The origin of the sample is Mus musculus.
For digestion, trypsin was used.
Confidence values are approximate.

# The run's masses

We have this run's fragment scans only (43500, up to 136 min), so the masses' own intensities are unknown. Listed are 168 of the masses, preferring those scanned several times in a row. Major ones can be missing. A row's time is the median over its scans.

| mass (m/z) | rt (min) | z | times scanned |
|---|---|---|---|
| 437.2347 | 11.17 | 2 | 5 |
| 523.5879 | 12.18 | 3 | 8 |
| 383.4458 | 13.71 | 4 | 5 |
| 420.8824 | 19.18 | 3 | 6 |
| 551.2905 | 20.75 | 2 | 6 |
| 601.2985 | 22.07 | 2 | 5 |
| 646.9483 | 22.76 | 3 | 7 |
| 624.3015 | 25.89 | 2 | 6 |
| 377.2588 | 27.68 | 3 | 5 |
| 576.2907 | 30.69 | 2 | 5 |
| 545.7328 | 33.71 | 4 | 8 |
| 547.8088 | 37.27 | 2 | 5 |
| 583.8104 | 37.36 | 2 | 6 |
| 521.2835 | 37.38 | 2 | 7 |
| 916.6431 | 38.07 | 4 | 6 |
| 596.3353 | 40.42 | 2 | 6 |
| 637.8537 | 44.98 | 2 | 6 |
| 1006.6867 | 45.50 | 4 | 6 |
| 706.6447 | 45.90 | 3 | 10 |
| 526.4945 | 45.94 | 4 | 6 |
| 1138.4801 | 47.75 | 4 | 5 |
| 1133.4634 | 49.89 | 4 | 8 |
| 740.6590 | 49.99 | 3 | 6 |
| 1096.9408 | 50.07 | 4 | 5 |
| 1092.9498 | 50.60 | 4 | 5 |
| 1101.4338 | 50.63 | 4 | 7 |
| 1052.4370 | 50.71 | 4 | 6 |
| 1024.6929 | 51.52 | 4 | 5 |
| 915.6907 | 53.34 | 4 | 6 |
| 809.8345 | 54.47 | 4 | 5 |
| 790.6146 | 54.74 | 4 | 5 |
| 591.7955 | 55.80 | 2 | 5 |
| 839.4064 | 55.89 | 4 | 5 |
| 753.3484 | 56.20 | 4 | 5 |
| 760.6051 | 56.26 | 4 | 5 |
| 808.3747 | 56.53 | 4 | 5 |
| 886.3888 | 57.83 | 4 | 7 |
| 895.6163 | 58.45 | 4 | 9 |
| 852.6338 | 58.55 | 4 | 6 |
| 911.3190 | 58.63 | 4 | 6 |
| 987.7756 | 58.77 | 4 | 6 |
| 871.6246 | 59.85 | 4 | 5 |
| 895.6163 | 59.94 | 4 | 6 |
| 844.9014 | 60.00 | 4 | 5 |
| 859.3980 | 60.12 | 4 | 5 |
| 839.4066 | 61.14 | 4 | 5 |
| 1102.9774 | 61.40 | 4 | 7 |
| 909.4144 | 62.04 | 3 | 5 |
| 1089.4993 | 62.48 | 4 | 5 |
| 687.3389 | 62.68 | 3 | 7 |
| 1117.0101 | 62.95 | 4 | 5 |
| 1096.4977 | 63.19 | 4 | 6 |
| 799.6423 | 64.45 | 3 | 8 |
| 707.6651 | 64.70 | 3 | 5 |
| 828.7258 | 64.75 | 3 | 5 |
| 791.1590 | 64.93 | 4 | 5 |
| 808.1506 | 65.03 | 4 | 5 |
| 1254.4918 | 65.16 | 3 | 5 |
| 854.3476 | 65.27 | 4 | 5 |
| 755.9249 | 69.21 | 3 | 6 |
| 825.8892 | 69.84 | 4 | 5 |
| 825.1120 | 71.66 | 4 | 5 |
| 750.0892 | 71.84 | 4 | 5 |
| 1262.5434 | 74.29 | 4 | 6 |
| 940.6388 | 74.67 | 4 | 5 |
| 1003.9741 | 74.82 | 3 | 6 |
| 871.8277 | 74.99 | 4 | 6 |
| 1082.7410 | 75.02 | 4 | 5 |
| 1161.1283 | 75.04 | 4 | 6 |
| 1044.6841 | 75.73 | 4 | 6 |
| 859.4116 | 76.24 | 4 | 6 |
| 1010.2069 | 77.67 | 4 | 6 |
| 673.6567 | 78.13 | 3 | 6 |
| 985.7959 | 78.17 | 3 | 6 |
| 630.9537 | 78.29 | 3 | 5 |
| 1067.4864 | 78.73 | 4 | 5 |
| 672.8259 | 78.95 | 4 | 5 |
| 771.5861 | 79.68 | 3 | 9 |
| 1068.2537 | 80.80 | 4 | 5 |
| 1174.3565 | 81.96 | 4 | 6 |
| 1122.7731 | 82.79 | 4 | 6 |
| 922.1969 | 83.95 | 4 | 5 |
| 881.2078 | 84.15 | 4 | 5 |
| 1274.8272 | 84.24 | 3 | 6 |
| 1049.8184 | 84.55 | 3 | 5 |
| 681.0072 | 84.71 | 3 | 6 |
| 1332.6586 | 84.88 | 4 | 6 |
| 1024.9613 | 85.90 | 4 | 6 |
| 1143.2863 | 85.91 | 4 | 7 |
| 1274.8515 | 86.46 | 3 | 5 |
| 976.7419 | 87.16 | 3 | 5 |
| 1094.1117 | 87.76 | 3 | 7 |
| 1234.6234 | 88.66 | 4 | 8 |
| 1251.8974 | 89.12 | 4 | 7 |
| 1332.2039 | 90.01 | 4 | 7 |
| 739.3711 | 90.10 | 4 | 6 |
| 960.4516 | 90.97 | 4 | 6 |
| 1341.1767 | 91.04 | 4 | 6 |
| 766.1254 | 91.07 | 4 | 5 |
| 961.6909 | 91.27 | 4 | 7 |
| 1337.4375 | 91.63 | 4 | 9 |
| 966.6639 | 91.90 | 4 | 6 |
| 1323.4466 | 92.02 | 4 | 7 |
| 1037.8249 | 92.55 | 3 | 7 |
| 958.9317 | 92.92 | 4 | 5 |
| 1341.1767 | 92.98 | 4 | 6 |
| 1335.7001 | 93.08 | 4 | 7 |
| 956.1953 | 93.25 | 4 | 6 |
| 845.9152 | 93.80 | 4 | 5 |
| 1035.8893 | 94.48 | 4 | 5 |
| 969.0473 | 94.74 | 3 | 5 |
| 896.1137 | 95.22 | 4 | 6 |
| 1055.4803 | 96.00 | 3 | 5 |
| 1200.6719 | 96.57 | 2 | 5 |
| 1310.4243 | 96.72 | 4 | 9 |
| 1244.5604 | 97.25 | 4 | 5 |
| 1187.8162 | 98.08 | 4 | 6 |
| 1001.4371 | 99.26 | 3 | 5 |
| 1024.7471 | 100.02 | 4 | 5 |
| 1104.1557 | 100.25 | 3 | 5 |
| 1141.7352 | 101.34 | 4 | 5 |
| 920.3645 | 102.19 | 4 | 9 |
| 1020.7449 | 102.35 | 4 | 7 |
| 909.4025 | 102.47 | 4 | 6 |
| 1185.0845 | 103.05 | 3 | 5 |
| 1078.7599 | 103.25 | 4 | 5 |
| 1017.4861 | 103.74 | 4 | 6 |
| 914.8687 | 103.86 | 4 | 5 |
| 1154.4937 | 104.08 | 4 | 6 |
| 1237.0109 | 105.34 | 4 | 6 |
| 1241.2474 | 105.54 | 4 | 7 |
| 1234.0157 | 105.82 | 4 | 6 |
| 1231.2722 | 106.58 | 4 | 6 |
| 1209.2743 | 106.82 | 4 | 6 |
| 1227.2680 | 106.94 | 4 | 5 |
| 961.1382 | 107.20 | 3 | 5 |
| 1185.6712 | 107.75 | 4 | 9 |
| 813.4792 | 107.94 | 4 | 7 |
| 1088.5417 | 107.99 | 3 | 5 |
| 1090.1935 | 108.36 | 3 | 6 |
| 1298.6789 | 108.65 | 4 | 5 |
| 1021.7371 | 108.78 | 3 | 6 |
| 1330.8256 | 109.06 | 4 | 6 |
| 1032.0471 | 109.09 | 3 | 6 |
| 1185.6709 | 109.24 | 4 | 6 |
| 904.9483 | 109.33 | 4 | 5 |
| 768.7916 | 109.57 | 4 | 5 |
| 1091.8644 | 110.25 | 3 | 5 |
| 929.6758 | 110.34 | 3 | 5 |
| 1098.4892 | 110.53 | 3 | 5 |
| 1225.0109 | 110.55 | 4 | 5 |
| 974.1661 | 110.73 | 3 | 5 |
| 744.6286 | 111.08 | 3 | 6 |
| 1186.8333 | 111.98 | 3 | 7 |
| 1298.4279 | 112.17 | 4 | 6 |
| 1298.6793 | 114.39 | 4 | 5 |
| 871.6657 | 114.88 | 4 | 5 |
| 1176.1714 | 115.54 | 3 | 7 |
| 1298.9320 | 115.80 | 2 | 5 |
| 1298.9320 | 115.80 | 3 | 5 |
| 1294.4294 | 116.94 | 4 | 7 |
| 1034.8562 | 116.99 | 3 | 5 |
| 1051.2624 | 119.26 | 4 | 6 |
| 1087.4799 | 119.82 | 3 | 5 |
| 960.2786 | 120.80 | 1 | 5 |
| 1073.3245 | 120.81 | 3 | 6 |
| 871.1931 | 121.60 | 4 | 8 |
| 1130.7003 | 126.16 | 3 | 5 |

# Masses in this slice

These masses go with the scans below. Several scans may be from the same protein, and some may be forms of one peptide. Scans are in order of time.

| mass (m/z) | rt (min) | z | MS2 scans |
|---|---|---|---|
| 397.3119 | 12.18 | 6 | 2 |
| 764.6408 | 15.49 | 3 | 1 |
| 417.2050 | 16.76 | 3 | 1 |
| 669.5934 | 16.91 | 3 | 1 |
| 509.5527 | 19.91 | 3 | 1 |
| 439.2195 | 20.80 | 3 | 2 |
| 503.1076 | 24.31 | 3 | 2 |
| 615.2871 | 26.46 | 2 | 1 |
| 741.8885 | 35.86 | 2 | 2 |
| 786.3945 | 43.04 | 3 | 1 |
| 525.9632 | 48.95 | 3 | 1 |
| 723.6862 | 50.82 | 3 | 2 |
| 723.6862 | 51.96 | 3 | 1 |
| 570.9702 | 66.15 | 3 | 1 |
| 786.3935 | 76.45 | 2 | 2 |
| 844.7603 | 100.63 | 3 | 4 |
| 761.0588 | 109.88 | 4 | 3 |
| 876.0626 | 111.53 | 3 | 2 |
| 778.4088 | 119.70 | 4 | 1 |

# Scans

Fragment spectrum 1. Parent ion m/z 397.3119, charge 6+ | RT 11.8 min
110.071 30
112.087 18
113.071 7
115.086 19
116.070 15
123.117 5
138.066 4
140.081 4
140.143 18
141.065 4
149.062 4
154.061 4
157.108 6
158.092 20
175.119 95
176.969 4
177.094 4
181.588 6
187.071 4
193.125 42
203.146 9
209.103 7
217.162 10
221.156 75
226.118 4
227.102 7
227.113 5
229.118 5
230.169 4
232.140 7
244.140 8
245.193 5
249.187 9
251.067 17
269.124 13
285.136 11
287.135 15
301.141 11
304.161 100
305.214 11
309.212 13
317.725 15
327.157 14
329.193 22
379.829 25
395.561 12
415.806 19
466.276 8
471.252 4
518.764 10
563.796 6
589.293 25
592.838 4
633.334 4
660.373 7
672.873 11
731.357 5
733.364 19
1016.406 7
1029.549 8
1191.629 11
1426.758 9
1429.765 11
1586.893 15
Ranked matches: no confident match

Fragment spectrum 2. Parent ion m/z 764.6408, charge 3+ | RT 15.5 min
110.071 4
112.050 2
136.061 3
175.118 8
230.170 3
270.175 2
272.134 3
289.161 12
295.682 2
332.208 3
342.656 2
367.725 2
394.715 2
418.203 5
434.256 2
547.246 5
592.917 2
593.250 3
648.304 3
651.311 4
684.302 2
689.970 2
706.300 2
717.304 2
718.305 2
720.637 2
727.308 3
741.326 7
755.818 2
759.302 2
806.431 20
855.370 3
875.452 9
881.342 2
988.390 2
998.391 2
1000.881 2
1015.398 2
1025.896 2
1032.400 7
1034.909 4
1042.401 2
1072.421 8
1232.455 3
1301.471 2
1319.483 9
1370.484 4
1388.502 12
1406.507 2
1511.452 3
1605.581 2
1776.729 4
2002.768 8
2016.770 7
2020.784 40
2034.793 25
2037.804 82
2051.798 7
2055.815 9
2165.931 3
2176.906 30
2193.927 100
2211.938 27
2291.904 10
Ranked matches:
1. (tmtpro)-ERTDS(ph)SC(cam)GC(cam)NGHEENR (prob. 0.80)
2. (tmtpro)-ERTDSS(ph)C(cam)GC(cam)NGHEENR (prob. 0.10)
3. (tmtpro)-ERT(ph)DSSC(cam)GC(cam)NGHEENR (prob. 0.05)
From: Rho-related GTP-binding protein RhoJ (Rhoj, Q9ER71)
Annotation (top candidate):
y1	175.12
y2	289.16
y3	418.20
y4	547.25
y5	684.30
y5++	342.66
y6	741.33
y7	855.37
y8	1015.40
y9	1072.42
y10	1232.46
y11	1319.48
b1	434.26
b2++	295.68
b4	806.43
y2-NH3	272.13
y11-H2O	1301.47
y12-H3PO4	1388.50
b4-H2O++	394.72
b5-H3PO4	875.45
b10-H3PO4++	727.31
b11-H3PO4++	755.82
b13-H3PO4	1776.73
precursor	2291.90
H immonium	110.07

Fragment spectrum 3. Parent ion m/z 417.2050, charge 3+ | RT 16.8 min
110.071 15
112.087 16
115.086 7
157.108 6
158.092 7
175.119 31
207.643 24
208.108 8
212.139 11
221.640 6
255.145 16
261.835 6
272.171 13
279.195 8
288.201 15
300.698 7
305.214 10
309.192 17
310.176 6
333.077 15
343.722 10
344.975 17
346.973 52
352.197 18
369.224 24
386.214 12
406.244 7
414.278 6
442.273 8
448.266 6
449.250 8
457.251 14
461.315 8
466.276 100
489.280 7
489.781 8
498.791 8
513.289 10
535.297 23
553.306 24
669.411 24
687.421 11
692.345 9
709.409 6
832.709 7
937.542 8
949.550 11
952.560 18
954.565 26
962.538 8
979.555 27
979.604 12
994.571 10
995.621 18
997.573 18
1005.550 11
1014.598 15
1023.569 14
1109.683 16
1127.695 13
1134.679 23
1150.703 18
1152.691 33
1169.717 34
Ranked matches:
1. (tmtpro)-HSS(ph)PAGGPR (prob. 0.60)
2. (tmtpro)-HS(ph)SPAGGPR (prob. 0.30)
From: Pro-neuregulin-1, membrane-bound isoform (Nrg1, Q6DR98)
Annotation (top candidate):
y1	175.12
y2	272.17
y4	386.21
y5	457.25
b1	442.27
b1++	221.64
y1-H2O	157.11
y1-NH3	158.09
y2-NH3	255.15
a1	414.28
H immonium	110.07
R-NH3 immonium	112.09
intact tag	305.21

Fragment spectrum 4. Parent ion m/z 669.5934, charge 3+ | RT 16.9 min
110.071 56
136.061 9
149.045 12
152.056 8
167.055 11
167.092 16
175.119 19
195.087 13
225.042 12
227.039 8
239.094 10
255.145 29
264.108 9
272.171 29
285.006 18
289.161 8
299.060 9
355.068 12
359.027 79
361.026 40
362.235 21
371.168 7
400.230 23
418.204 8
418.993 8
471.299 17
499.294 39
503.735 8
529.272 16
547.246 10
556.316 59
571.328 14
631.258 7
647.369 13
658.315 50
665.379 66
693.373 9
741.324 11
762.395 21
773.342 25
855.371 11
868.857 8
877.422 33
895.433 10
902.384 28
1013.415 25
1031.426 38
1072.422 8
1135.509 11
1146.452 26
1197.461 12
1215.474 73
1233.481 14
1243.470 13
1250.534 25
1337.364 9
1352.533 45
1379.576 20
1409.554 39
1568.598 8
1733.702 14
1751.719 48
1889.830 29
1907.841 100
Ranked matches:
1. (tmtpro)-T(ph)DSSC(cam)GC(cam)NGHEENR (prob. 0.50)
2. (tmtpro)-TDS(ph)SC(cam)GC(cam)NGHEENR (prob. 0.25)
3. (tmtpro)-TDSS(ph)C(cam)GC(cam)NGHEENR (prob. 0.10)
From: Rho-related GTP-binding protein RhoJ (Rhoj, Q9ER71)
Annotation (top candidate):
y1	175.12
y2	289.16
y3	418.20
y4	547.25
y6	741.32
y6++	371.17
y7	855.37
y9	1072.42
H immonium	110.07

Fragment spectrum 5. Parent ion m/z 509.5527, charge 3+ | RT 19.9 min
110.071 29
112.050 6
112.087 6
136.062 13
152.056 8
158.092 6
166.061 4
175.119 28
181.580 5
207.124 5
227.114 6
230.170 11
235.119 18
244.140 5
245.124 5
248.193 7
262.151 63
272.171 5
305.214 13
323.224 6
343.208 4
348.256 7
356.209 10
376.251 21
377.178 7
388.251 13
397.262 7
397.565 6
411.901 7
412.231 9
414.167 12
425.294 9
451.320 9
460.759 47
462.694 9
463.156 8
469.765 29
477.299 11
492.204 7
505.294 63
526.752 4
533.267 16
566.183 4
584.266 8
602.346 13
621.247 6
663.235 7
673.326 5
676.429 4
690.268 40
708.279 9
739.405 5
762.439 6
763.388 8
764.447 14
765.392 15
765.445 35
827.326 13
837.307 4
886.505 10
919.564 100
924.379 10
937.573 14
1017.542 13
Ranked matches:
1. (tmtpro)-AEPHS(ph)EDDSR (prob. 0.99)
From: Sterile alpha motif domain-containing protein 14 (Samd14, Q8K070)
Annotation:
y1	175.12
y2	262.15
y3	377.18
y4	492.20
y5	621.25
y7++	463.16
b1	376.25
b2	505.29
b3	602.35
b4	739.41
y1-NH3	158.09
y2-H2O	244.14
y2-NH3	245.12
y6-H3PO4	690.27
y7-H3PO4	827.33
y7-H3PO4++	414.17
y8-H3PO4	924.38
y8-H3PO4++	462.69
b7-H3PO4++	526.75
b8-H3PO4++	584.27
a1	348.26
a2	477.30
internal PH-CO	207.12
internal PH	235.12
H immonium	110.07
R-NH3 immonium	112.09
intact tag	305.21

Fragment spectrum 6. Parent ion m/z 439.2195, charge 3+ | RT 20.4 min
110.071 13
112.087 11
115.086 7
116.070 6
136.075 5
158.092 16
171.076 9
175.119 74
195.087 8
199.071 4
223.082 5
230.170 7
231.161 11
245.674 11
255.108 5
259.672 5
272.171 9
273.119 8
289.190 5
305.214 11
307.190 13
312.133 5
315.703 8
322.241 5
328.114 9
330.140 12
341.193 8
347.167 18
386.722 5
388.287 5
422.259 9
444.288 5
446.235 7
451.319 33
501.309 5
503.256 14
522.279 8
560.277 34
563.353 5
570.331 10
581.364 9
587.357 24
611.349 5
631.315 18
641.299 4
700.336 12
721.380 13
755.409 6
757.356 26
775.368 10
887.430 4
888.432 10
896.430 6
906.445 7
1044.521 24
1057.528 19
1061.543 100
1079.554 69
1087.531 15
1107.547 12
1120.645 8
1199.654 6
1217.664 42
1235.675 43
Ranked matches:
1. (tmtpro)-RGS(ph)AGGVGDR (prob. 0.99)
From: Protein TMED8 (Tmed8, Q3UHI4)
Annotation:
y1	175.12
y3	347.17
y4	446.24
y5	503.26
y6	560.28
y7	631.32
b1++	231.16
b2++	259.67
y1-NH3	158.09
y2-NH3	273.12
y3-NH3	330.14
y8-H3PO4	700.34
y9-H3PO4	757.36
b2-NH3	501.31
b3-H3PO4	587.36
b6-H3PO4++	386.72
b9-H3PO4++	522.28
R-NH3 immonium	112.09
intact tag	305.21

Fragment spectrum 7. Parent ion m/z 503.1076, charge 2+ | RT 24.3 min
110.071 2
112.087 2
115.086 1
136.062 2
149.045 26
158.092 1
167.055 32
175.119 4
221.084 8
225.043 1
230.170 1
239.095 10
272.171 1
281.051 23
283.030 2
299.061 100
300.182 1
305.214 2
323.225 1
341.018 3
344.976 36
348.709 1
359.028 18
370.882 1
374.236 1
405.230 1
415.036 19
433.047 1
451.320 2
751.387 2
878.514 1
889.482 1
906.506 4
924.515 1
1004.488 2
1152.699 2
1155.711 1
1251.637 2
Ranked matches: no confident match

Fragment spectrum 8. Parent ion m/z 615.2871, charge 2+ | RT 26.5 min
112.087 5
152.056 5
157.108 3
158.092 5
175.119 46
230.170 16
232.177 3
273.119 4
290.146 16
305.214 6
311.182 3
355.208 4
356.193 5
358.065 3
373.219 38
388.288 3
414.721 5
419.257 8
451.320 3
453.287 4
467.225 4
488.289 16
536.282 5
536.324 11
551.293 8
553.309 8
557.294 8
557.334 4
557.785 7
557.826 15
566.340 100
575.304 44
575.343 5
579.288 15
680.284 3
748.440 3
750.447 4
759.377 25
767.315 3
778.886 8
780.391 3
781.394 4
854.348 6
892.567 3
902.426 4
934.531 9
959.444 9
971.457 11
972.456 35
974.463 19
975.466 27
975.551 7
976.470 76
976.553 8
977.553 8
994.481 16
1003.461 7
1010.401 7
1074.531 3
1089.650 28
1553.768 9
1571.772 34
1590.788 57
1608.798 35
Ranked matches:
1. (tmtpro)-NC(cam)PT(ph)PTR (prob. 0.95)
From: Optineurin (Optn, Q8K3K8)
Annotation:
y1	175.12
y3	373.22
b1	419.26
b2	579.29
y1-H2O	157.11
y1-NH3	158.09
y3-H2O	355.21
y3-NH3	356.19
y5-H3PO4	553.31
b4-H3PO4	759.38
a2	551.29
R-NH3 immonium	112.09
intact tag	305.21

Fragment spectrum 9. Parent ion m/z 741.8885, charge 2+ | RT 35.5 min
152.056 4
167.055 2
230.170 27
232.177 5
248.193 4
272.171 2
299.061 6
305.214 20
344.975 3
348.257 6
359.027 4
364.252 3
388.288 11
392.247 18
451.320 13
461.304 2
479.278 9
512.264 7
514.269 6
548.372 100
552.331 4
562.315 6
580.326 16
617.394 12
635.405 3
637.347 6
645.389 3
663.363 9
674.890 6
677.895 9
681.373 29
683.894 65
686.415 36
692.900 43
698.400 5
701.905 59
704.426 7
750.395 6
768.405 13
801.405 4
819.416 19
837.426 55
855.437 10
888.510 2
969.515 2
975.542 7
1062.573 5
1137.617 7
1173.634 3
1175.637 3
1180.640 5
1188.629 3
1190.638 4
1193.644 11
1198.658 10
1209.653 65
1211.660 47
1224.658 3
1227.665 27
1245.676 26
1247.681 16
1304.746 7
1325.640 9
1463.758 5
Ranked matches:
1. (tmtpro)-SSTTSS(ph)PK(tmtpro) (prob. 0.95)
From: Transcription elongation factor A protein 3 (Tcea3, P23881)
Annotation:
y1	451.32
y2	548.37
b1	392.25
b2	479.28
b3	580.33
b4	681.37
b5	768.41
y3-H3PO4	617.39
y4-H3PO4	704.43
b3-H2O	562.32
b4-H2O	663.36
b5-H2O	750.40
b6-H3PO4	837.43
a1	364.25
a3	552.33
precursor-H3PO4++	692.90
intact tag	305.21

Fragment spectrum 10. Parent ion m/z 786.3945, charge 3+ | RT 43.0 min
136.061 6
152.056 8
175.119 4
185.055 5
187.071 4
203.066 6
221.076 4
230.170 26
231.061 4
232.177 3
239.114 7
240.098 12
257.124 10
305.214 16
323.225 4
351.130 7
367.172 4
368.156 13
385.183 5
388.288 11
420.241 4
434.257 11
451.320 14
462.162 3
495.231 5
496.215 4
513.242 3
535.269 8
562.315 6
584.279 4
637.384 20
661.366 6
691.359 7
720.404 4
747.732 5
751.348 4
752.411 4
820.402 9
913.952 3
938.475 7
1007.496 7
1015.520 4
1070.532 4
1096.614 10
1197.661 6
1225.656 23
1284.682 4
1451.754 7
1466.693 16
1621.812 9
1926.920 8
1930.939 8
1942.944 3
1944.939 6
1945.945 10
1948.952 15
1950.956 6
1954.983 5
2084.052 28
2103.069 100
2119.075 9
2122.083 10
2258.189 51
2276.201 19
Ranked matches:
1. (tmtpro)-EQEEK(tmtpro)S(ph)GEDGEK(tmtpro) (prob. 0.90)
From: Matrin-3 (Matr3, Q8K310)
Annotation:
y1	451.32
y3	637.38
y4	752.41
y6	938.48
b1	434.26
b2	562.32
b3	691.36
b4	820.40
y7-H3PO4	1007.50
y8-H3PO4++	720.40
b6-H3PO4++	661.37
intact tag	305.21

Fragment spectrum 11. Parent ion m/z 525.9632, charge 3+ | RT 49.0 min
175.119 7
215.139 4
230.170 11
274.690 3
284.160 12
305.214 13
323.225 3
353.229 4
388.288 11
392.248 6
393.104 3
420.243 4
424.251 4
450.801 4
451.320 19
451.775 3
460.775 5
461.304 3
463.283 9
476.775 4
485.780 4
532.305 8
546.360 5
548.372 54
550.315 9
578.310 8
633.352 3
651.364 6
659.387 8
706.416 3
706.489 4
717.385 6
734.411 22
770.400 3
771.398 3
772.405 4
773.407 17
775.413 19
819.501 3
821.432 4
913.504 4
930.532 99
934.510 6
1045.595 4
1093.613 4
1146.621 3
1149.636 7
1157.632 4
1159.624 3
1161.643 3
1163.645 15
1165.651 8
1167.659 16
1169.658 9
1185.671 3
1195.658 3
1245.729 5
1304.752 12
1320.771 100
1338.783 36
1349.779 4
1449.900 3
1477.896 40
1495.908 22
Ranked matches:
1. (tmtpro)-SADRLT(ph)PK(tmtpro) (prob. 0.99)
From: Phosphatidate phosphatase LPIN1 (Lpin1, Q91ZP3)
Annotation:
y1	451.32
y2	548.37
y2++	274.69
b1	392.25
b2	463.28
b3	578.31
b4	734.41
b5++	424.25
y5-H3PO4++	450.80
b4-NH3	717.39
b6-H3PO4	930.53
a3	550.32
a4	706.42
intact tag	305.21

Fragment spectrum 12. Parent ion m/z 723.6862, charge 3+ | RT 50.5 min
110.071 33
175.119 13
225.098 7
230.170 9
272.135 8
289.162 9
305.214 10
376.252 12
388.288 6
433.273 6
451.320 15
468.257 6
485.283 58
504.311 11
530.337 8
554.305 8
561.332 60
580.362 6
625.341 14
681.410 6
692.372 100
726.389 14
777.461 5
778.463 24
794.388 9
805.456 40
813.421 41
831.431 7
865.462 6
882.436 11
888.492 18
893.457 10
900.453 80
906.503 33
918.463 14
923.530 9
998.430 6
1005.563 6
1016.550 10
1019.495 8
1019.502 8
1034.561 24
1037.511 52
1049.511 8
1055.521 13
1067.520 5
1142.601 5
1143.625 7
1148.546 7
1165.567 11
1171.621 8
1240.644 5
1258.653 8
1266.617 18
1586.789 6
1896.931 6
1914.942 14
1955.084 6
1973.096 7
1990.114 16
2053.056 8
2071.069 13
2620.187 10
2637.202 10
Ranked matches:
1. (tmtpro)-AGAGMITQHSSTAS(ph)PVNR (prob. 0.99)
From: SAFB-like transcription modulator (Sltm, Q8CH25)
Annotation:
y1	175.12
y2	289.16
y4	485.28
y9	998.43
b1	376.25
b2	433.27
b3	504.31
b4	561.33
b5	692.37
b6	805.46
b7	906.50
b8	1034.56
b9	1171.62
b10	1258.65
y2-NH3	272.14
y4-NH3	468.26
y5-H3PO4	554.31
y6-H3PO4	625.34
y7-H3PO4	726.39
y8-H3PO4	813.42
y9-H3PO4	900.45
y10-H3PO4	1037.51
y11-H3PO4	1165.57
y12-H3PO4	1266.62
b7-H2O	888.49
b8-H2O	1016.55
b10-H2O	1240.64
b14-H3PO4	1586.79
a6	777.46
a9	1143.63
internal HS	225.10
H immonium	110.07
intact tag	305.21

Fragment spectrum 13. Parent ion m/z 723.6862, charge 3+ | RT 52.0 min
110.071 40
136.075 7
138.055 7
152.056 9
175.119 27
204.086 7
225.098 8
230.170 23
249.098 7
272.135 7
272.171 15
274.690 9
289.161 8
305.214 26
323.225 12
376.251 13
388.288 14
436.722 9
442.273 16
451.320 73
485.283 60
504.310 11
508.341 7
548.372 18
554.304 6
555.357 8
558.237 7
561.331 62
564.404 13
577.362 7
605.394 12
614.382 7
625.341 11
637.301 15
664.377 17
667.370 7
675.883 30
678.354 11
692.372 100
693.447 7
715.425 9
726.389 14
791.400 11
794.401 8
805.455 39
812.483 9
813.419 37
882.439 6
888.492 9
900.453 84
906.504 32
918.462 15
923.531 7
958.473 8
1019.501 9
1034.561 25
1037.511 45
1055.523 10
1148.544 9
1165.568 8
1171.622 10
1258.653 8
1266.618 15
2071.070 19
The same precursor as scan 12, but 2 min later. Shared peaks include scan 12's b6, b7, b8, b9, b10, y1, y2 and y4.
Ranked matches:
1. (tmtpro)-AGAGMITQHSSTAS(ph)PVNR (prob. 0.99)
From: SAFB-like transcription modulator (Sltm, Q8CH25)
Annotation:
y1	175.12
y2	289.16
y4	485.28
b1	376.25
b3	504.31
b4	561.33
b5	692.37
b6	805.46
b7	906.50
b8	1034.56
b9	1171.62
b10	1258.65
y2-NH3	272.14
y5-H3PO4	554.30
y6-H3PO4	625.34
y7-H3PO4	726.39
y8-H3PO4	813.42
y9-H3PO4	900.45
y10-H3PO4	1037.51
y11-H3PO4	1165.57
y12-H3PO4	1266.62
b7-H2O	888.49
a5	664.38
internal HS	225.10
H immonium	110.07
intact tag	305.21

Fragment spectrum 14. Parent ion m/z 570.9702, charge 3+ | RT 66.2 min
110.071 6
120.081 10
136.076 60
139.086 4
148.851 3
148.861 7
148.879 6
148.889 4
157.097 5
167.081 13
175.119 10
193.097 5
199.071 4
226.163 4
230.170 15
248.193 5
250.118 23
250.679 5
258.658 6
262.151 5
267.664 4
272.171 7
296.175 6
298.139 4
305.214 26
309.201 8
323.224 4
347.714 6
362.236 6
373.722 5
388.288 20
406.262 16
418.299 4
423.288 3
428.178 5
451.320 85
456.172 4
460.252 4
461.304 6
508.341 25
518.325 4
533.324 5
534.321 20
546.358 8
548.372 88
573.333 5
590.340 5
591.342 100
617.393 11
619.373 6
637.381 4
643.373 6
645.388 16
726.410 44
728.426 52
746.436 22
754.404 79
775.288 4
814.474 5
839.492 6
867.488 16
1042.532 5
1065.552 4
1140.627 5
Ranked matches:
1. (tmtpro)-TQGYLES(ph)PK(tmtpro) (prob. 0.99)
From: Cyclic AMP-dependent transcription factor ATF-7 (Atf7, Q3TZR9)
Annotation:
y1	451.32
y1++	226.16
y2	548.37
b1	406.26
b2	534.32
b3	591.34
b4	754.40
b5	867.49
y3-H3PO4	617.39
y3-H3PO4++	309.20
y4-H3PO4	746.44
y4-H3PO4++	373.72
b3-H2O	573.33
b7-H3PO4	1065.55
a4	726.41
a5	839.49
Y immonium	136.08
intact tag	305.21

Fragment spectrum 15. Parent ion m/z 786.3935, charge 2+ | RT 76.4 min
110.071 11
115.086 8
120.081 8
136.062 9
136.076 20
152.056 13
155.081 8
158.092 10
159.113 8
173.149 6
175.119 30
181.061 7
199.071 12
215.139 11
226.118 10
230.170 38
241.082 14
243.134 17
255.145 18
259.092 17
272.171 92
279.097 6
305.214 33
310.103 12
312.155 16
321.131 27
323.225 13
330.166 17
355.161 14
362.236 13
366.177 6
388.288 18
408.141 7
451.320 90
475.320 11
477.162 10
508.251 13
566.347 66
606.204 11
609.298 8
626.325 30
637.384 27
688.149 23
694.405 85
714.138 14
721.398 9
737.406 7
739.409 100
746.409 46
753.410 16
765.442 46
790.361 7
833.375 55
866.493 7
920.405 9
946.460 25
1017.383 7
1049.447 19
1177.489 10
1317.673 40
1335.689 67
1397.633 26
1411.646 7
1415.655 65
Ranked matches:
1. (tmtpro)-GLY(ph)DLPQEPR (prob. 0.99)
From: Docking protein 1 (Dok1, P97465)
Annotation:
y1	175.12
y2	272.17
y5	626.33
y6	739.41
b1	362.24
b2	475.32
b4	833.38
b5	946.46
y1-NH3	158.09
y2-NH3	255.15
y5-NH3	609.30
y6-H2O	721.40
precursor-H3PO4++	737.41
internal PQE	355.16
Y immonium	136.08
intact tag	305.21

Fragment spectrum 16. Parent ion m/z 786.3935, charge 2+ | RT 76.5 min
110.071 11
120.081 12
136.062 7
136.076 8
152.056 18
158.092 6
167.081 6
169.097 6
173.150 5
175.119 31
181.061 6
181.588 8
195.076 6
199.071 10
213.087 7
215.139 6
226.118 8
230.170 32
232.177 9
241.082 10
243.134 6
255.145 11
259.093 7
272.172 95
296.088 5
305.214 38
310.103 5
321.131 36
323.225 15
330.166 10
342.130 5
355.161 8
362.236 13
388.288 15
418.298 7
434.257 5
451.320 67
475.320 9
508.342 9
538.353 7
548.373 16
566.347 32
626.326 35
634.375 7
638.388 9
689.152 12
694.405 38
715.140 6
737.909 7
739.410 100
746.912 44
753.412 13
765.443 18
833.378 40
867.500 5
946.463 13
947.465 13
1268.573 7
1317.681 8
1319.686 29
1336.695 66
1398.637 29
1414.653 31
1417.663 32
The same precursor as scan 15 and at about the same time. The peaks in common include that scan's b1, b2, b4, b5, y1, y2, y5 and y6.
Ranked matches:
1. (tmtpro)-GLY(ph)DLPQEPR (prob. 0.99)
From: Docking protein 1 (Dok1, P97465)
Annotation:
y1	175.12
y2	272.17
y5	626.33
y6	739.41
b1	362.24
b2	475.32
b4	833.38
b5	946.46
y1-NH3	158.09
y2-NH3	255.15
internal PQE	355.16
Y immonium	136.08
intact tag	305.21
b5 isotope	947.47

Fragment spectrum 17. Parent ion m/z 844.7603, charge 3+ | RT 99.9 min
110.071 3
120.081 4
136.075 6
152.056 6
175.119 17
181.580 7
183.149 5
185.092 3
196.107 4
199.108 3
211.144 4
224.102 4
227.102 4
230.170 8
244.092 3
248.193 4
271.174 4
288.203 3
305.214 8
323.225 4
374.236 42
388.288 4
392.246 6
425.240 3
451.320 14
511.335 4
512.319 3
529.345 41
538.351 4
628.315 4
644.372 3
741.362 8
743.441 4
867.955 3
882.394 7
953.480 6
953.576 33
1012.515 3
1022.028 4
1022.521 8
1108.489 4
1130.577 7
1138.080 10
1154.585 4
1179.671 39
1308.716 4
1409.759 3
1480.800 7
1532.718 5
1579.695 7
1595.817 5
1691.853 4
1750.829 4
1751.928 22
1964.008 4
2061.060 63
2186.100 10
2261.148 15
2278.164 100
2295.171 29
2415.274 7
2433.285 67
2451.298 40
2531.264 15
Ranked matches:
1. (tmtpro)-S(ph)PPDRDATEPEPLVDQLIR (prob. 0.99)
From: F-box/WD repeat-containing protein 8 (Fbxw8, Q8BIA4)
Annotation:
y1	175.12
y2	288.20
y4	529.35
y5	644.37
y6	743.44
y8	953.58
y10	1179.67
y11	1308.72
y12	1409.76
y13	1480.80
y14	1595.82
y15	1751.93
y17	1964.01
y18	2061.06
b11	1579.70
y2-NH3	271.17
y4-H2O	511.34
y4-NH3	512.32
y15-NH3++	867.96
y18-H2O++	1022.03
y18-NH3++	1022.52
b9-H3PO4++	628.32
b11-H3PO4++	741.36
b13-H3PO4	1691.85
b15-H3PO4++	953.48
internal PLVD	425.24
intact tag	305.21

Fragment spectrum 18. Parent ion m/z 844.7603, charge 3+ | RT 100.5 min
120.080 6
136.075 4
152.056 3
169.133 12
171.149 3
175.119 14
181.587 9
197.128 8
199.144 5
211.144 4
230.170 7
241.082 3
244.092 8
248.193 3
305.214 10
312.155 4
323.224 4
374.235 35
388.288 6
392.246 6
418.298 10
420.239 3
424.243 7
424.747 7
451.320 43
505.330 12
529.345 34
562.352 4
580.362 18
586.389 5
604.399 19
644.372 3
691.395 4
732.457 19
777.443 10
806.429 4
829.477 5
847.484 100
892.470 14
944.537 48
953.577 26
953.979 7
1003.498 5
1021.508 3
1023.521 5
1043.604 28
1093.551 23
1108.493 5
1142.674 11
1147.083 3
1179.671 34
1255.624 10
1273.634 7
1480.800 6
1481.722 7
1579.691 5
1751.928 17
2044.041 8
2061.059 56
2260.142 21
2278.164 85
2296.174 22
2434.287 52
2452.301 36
The same precursor as scan 17. Shared peaks include that scan's y1, y4, y5, y8, y10, y13, y15 and y18.
Ranked matches:
1. (tmtpro)-S(ph)PPDRDATEPEPLVDQLIR (prob. 0.99)
From: F-box/WD repeat-containing protein 8 (Fbxw8, Q8BIA4)
Annotation:
y1	175.12
y4	529.35
y5	644.37
y8	953.58
y10	1179.67
y13	1480.80
y15	1751.93
y18	2061.06
b11	1579.69
y18-NH3	2044.04
b5-H3PO4++	420.24
b9-H3PO4	1255.62
b11-H3PO4	1481.72
intact tag	305.21

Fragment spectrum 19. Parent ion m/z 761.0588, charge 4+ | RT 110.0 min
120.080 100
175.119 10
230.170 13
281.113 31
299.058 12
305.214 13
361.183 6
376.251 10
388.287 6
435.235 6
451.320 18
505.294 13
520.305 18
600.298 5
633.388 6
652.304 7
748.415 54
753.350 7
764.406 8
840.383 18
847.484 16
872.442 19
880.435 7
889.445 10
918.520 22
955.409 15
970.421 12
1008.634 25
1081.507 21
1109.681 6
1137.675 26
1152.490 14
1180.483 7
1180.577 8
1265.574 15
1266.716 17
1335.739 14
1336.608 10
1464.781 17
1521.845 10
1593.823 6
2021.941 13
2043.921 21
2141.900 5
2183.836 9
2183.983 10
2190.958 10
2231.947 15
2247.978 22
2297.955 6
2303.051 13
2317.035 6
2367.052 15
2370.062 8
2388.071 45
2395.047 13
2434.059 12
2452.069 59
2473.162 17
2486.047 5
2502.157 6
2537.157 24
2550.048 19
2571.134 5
Ranked matches: unassigned

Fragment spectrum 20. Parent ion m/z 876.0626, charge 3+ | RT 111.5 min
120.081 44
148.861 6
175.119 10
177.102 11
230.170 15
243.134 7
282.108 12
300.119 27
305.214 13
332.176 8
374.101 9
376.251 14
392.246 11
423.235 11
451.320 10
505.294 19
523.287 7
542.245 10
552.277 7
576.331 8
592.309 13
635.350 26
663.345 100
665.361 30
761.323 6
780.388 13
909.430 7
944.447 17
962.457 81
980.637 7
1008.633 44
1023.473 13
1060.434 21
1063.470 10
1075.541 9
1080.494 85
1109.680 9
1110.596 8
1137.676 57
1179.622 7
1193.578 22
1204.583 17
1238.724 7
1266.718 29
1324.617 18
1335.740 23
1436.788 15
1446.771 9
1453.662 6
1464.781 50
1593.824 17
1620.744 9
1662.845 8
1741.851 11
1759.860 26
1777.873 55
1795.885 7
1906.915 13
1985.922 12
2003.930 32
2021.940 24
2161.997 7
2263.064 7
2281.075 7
Ranked matches:
1. (tmtpro)-SMS(ph)APSDLEMIGNEDLEFTR (prob. 0.99)
From: HECT domain E3 ubiquitin protein ligase 4 (Hectd4, E9Q2E4)
Annotation:
y1	175.12
y3	423.24
y4	552.28
y5	665.36
y6	780.39
y7	909.43
y8	1023.47
y9	1080.49
y10	1193.58
y11	1324.62
y12	1453.66
b1	392.25
b2	523.29
b4	761.32
b7	1060.43
y9-NH3	1063.47
b3-H3PO4	592.31
b4-H3PO4	663.35
b7-H3PO4	962.46
b8-H3PO4	1075.54
b9-H3PO4	1204.58
internal LE	243.13
internal PSD-H2O	282.11
internal PSD	300.12
internal PSDLE	542.25
F immonium	120.08
intact tag	305.21

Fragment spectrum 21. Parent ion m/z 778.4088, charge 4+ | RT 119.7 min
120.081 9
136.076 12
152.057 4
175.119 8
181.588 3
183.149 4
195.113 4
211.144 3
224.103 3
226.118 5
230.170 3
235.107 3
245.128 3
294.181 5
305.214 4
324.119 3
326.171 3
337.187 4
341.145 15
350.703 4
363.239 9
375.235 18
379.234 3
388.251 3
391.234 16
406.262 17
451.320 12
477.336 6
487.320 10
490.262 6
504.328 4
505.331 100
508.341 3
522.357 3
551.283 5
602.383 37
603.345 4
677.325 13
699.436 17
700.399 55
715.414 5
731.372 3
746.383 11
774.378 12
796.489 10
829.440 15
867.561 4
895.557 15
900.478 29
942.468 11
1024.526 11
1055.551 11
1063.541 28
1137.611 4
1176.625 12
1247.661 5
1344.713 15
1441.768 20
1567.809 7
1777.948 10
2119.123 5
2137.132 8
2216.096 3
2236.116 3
Ranked matches:
1. (tmtpro)-TVPPPVPQDPLGS(ph)PPALYAEPLDSLR (prob. 0.99)
From: Docking protein 1 (Dok1, P97465)
Annotation:
y1	175.12
y3	375.24
y4	490.26
y5	603.35
y6	700.40
y6++	350.70
y7	829.44
y8	900.48
y9	1063.54
y10	1176.63
y11	1247.66
y12	1344.71
y13	1441.77
b1	406.26
b2	505.33
b3	602.38
b4	699.44
b5	796.49
b6	895.56
y15-H3PO4	1567.81
y17-H3PO4	1777.95
b2-H2O	487.32
a2	477.34
a6	867.56
internal PL-CO	183.15
internal PP	195.11
internal PL	211.14
internal PQ	226.12
internal YA	235.11
internal VPP	294.18
internal DPL	326.17
internal PQD	341.15
internal PPAL	379.23
internal VPPP	391.23
internal PQDPL	551.28
Y immonium	136.08
intact tag	305.21

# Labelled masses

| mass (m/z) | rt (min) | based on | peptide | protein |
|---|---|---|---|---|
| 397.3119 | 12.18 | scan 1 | unlabelled | - |
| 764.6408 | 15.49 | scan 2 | (tmtpro)-ERTDS(ph)SC(cam)GC(cam)NGHEENR (site uncertain) | Rhoj |
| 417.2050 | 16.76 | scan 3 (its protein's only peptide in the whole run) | (tmtpro)-HSS(ph)PAGGPR (site uncertain) | Nrg1 (rests on one peptide) |
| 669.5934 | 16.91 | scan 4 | (tmtpro)-T(ph)DSSC(cam)GC(cam)NGHEENR (site uncertain) | Rhoj |
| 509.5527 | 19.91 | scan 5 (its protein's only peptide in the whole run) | (tmtpro)-AEPHS(ph)EDDSR | Samd14 (rests on one peptide) |
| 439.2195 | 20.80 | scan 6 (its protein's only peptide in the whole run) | (tmtpro)-RGS(ph)AGGVGDR | Tmed8 (rests on one peptide) |
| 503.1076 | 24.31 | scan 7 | unlabelled | - |
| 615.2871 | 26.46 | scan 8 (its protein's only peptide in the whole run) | (tmtpro)-NC(cam)PT(ph)PTR | Optn (rests on one peptide) |
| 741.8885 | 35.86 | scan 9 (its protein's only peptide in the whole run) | (tmtpro)-SSTTSS(ph)PK(tmtpro) | Tcea3 (rests on one peptide) |
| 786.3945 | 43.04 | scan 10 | (tmtpro)-EQEEK(tmtpro)S(ph)GEDGEK(tmtpro) | Matr3 |
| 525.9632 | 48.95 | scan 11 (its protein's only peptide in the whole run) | (tmtpro)-SADRLT(ph)PK(tmtpro) | Lpin1 (rests on one peptide) |
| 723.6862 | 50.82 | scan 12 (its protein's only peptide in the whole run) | (tmtpro)-AGAGMITQHSSTAS(ph)PVNR | Sltm (rests on one peptide) |
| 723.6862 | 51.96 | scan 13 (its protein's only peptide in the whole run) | (tmtpro)-AGAGMITQHSSTAS(ph)PVNR | Sltm (rests on one peptide) |
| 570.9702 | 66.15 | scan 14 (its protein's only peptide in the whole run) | (tmtpro)-TQGYLES(ph)PK(tmtpro) | Atf7 (rests on one peptide) |
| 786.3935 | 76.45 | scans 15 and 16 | (tmtpro)-GLY(ph)DLPQEPR | Dok1 |
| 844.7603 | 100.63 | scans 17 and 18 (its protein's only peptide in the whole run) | (tmtpro)-S(ph)PPDRDATEPEPLVDQLIR | Fbxw8 (rests on one peptide) |
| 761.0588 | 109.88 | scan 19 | unlabelled | - |
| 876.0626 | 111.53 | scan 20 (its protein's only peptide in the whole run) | (tmtpro)-SMS(ph)APSDLEMIGNEDLEFTR | Hectd4 (rests on one peptide) |
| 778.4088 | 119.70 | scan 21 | (tmtpro)-TVPPPVPQDPLGS(ph)PPALYAEPLDSLR | Dok1 |

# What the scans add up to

- Scans 2 and 4: 2 peptides of Rho-related GTP-binding protein RhoJ (Rhoj, Q9ER71). These scans cover residues 5-20 of its 214 residues.
- Scans 15, 16 and 21: 2 peptides of Docking protein 1 (Dok1, P97465). These scans cover residues 278-303 and 374-383 of its 482 residues.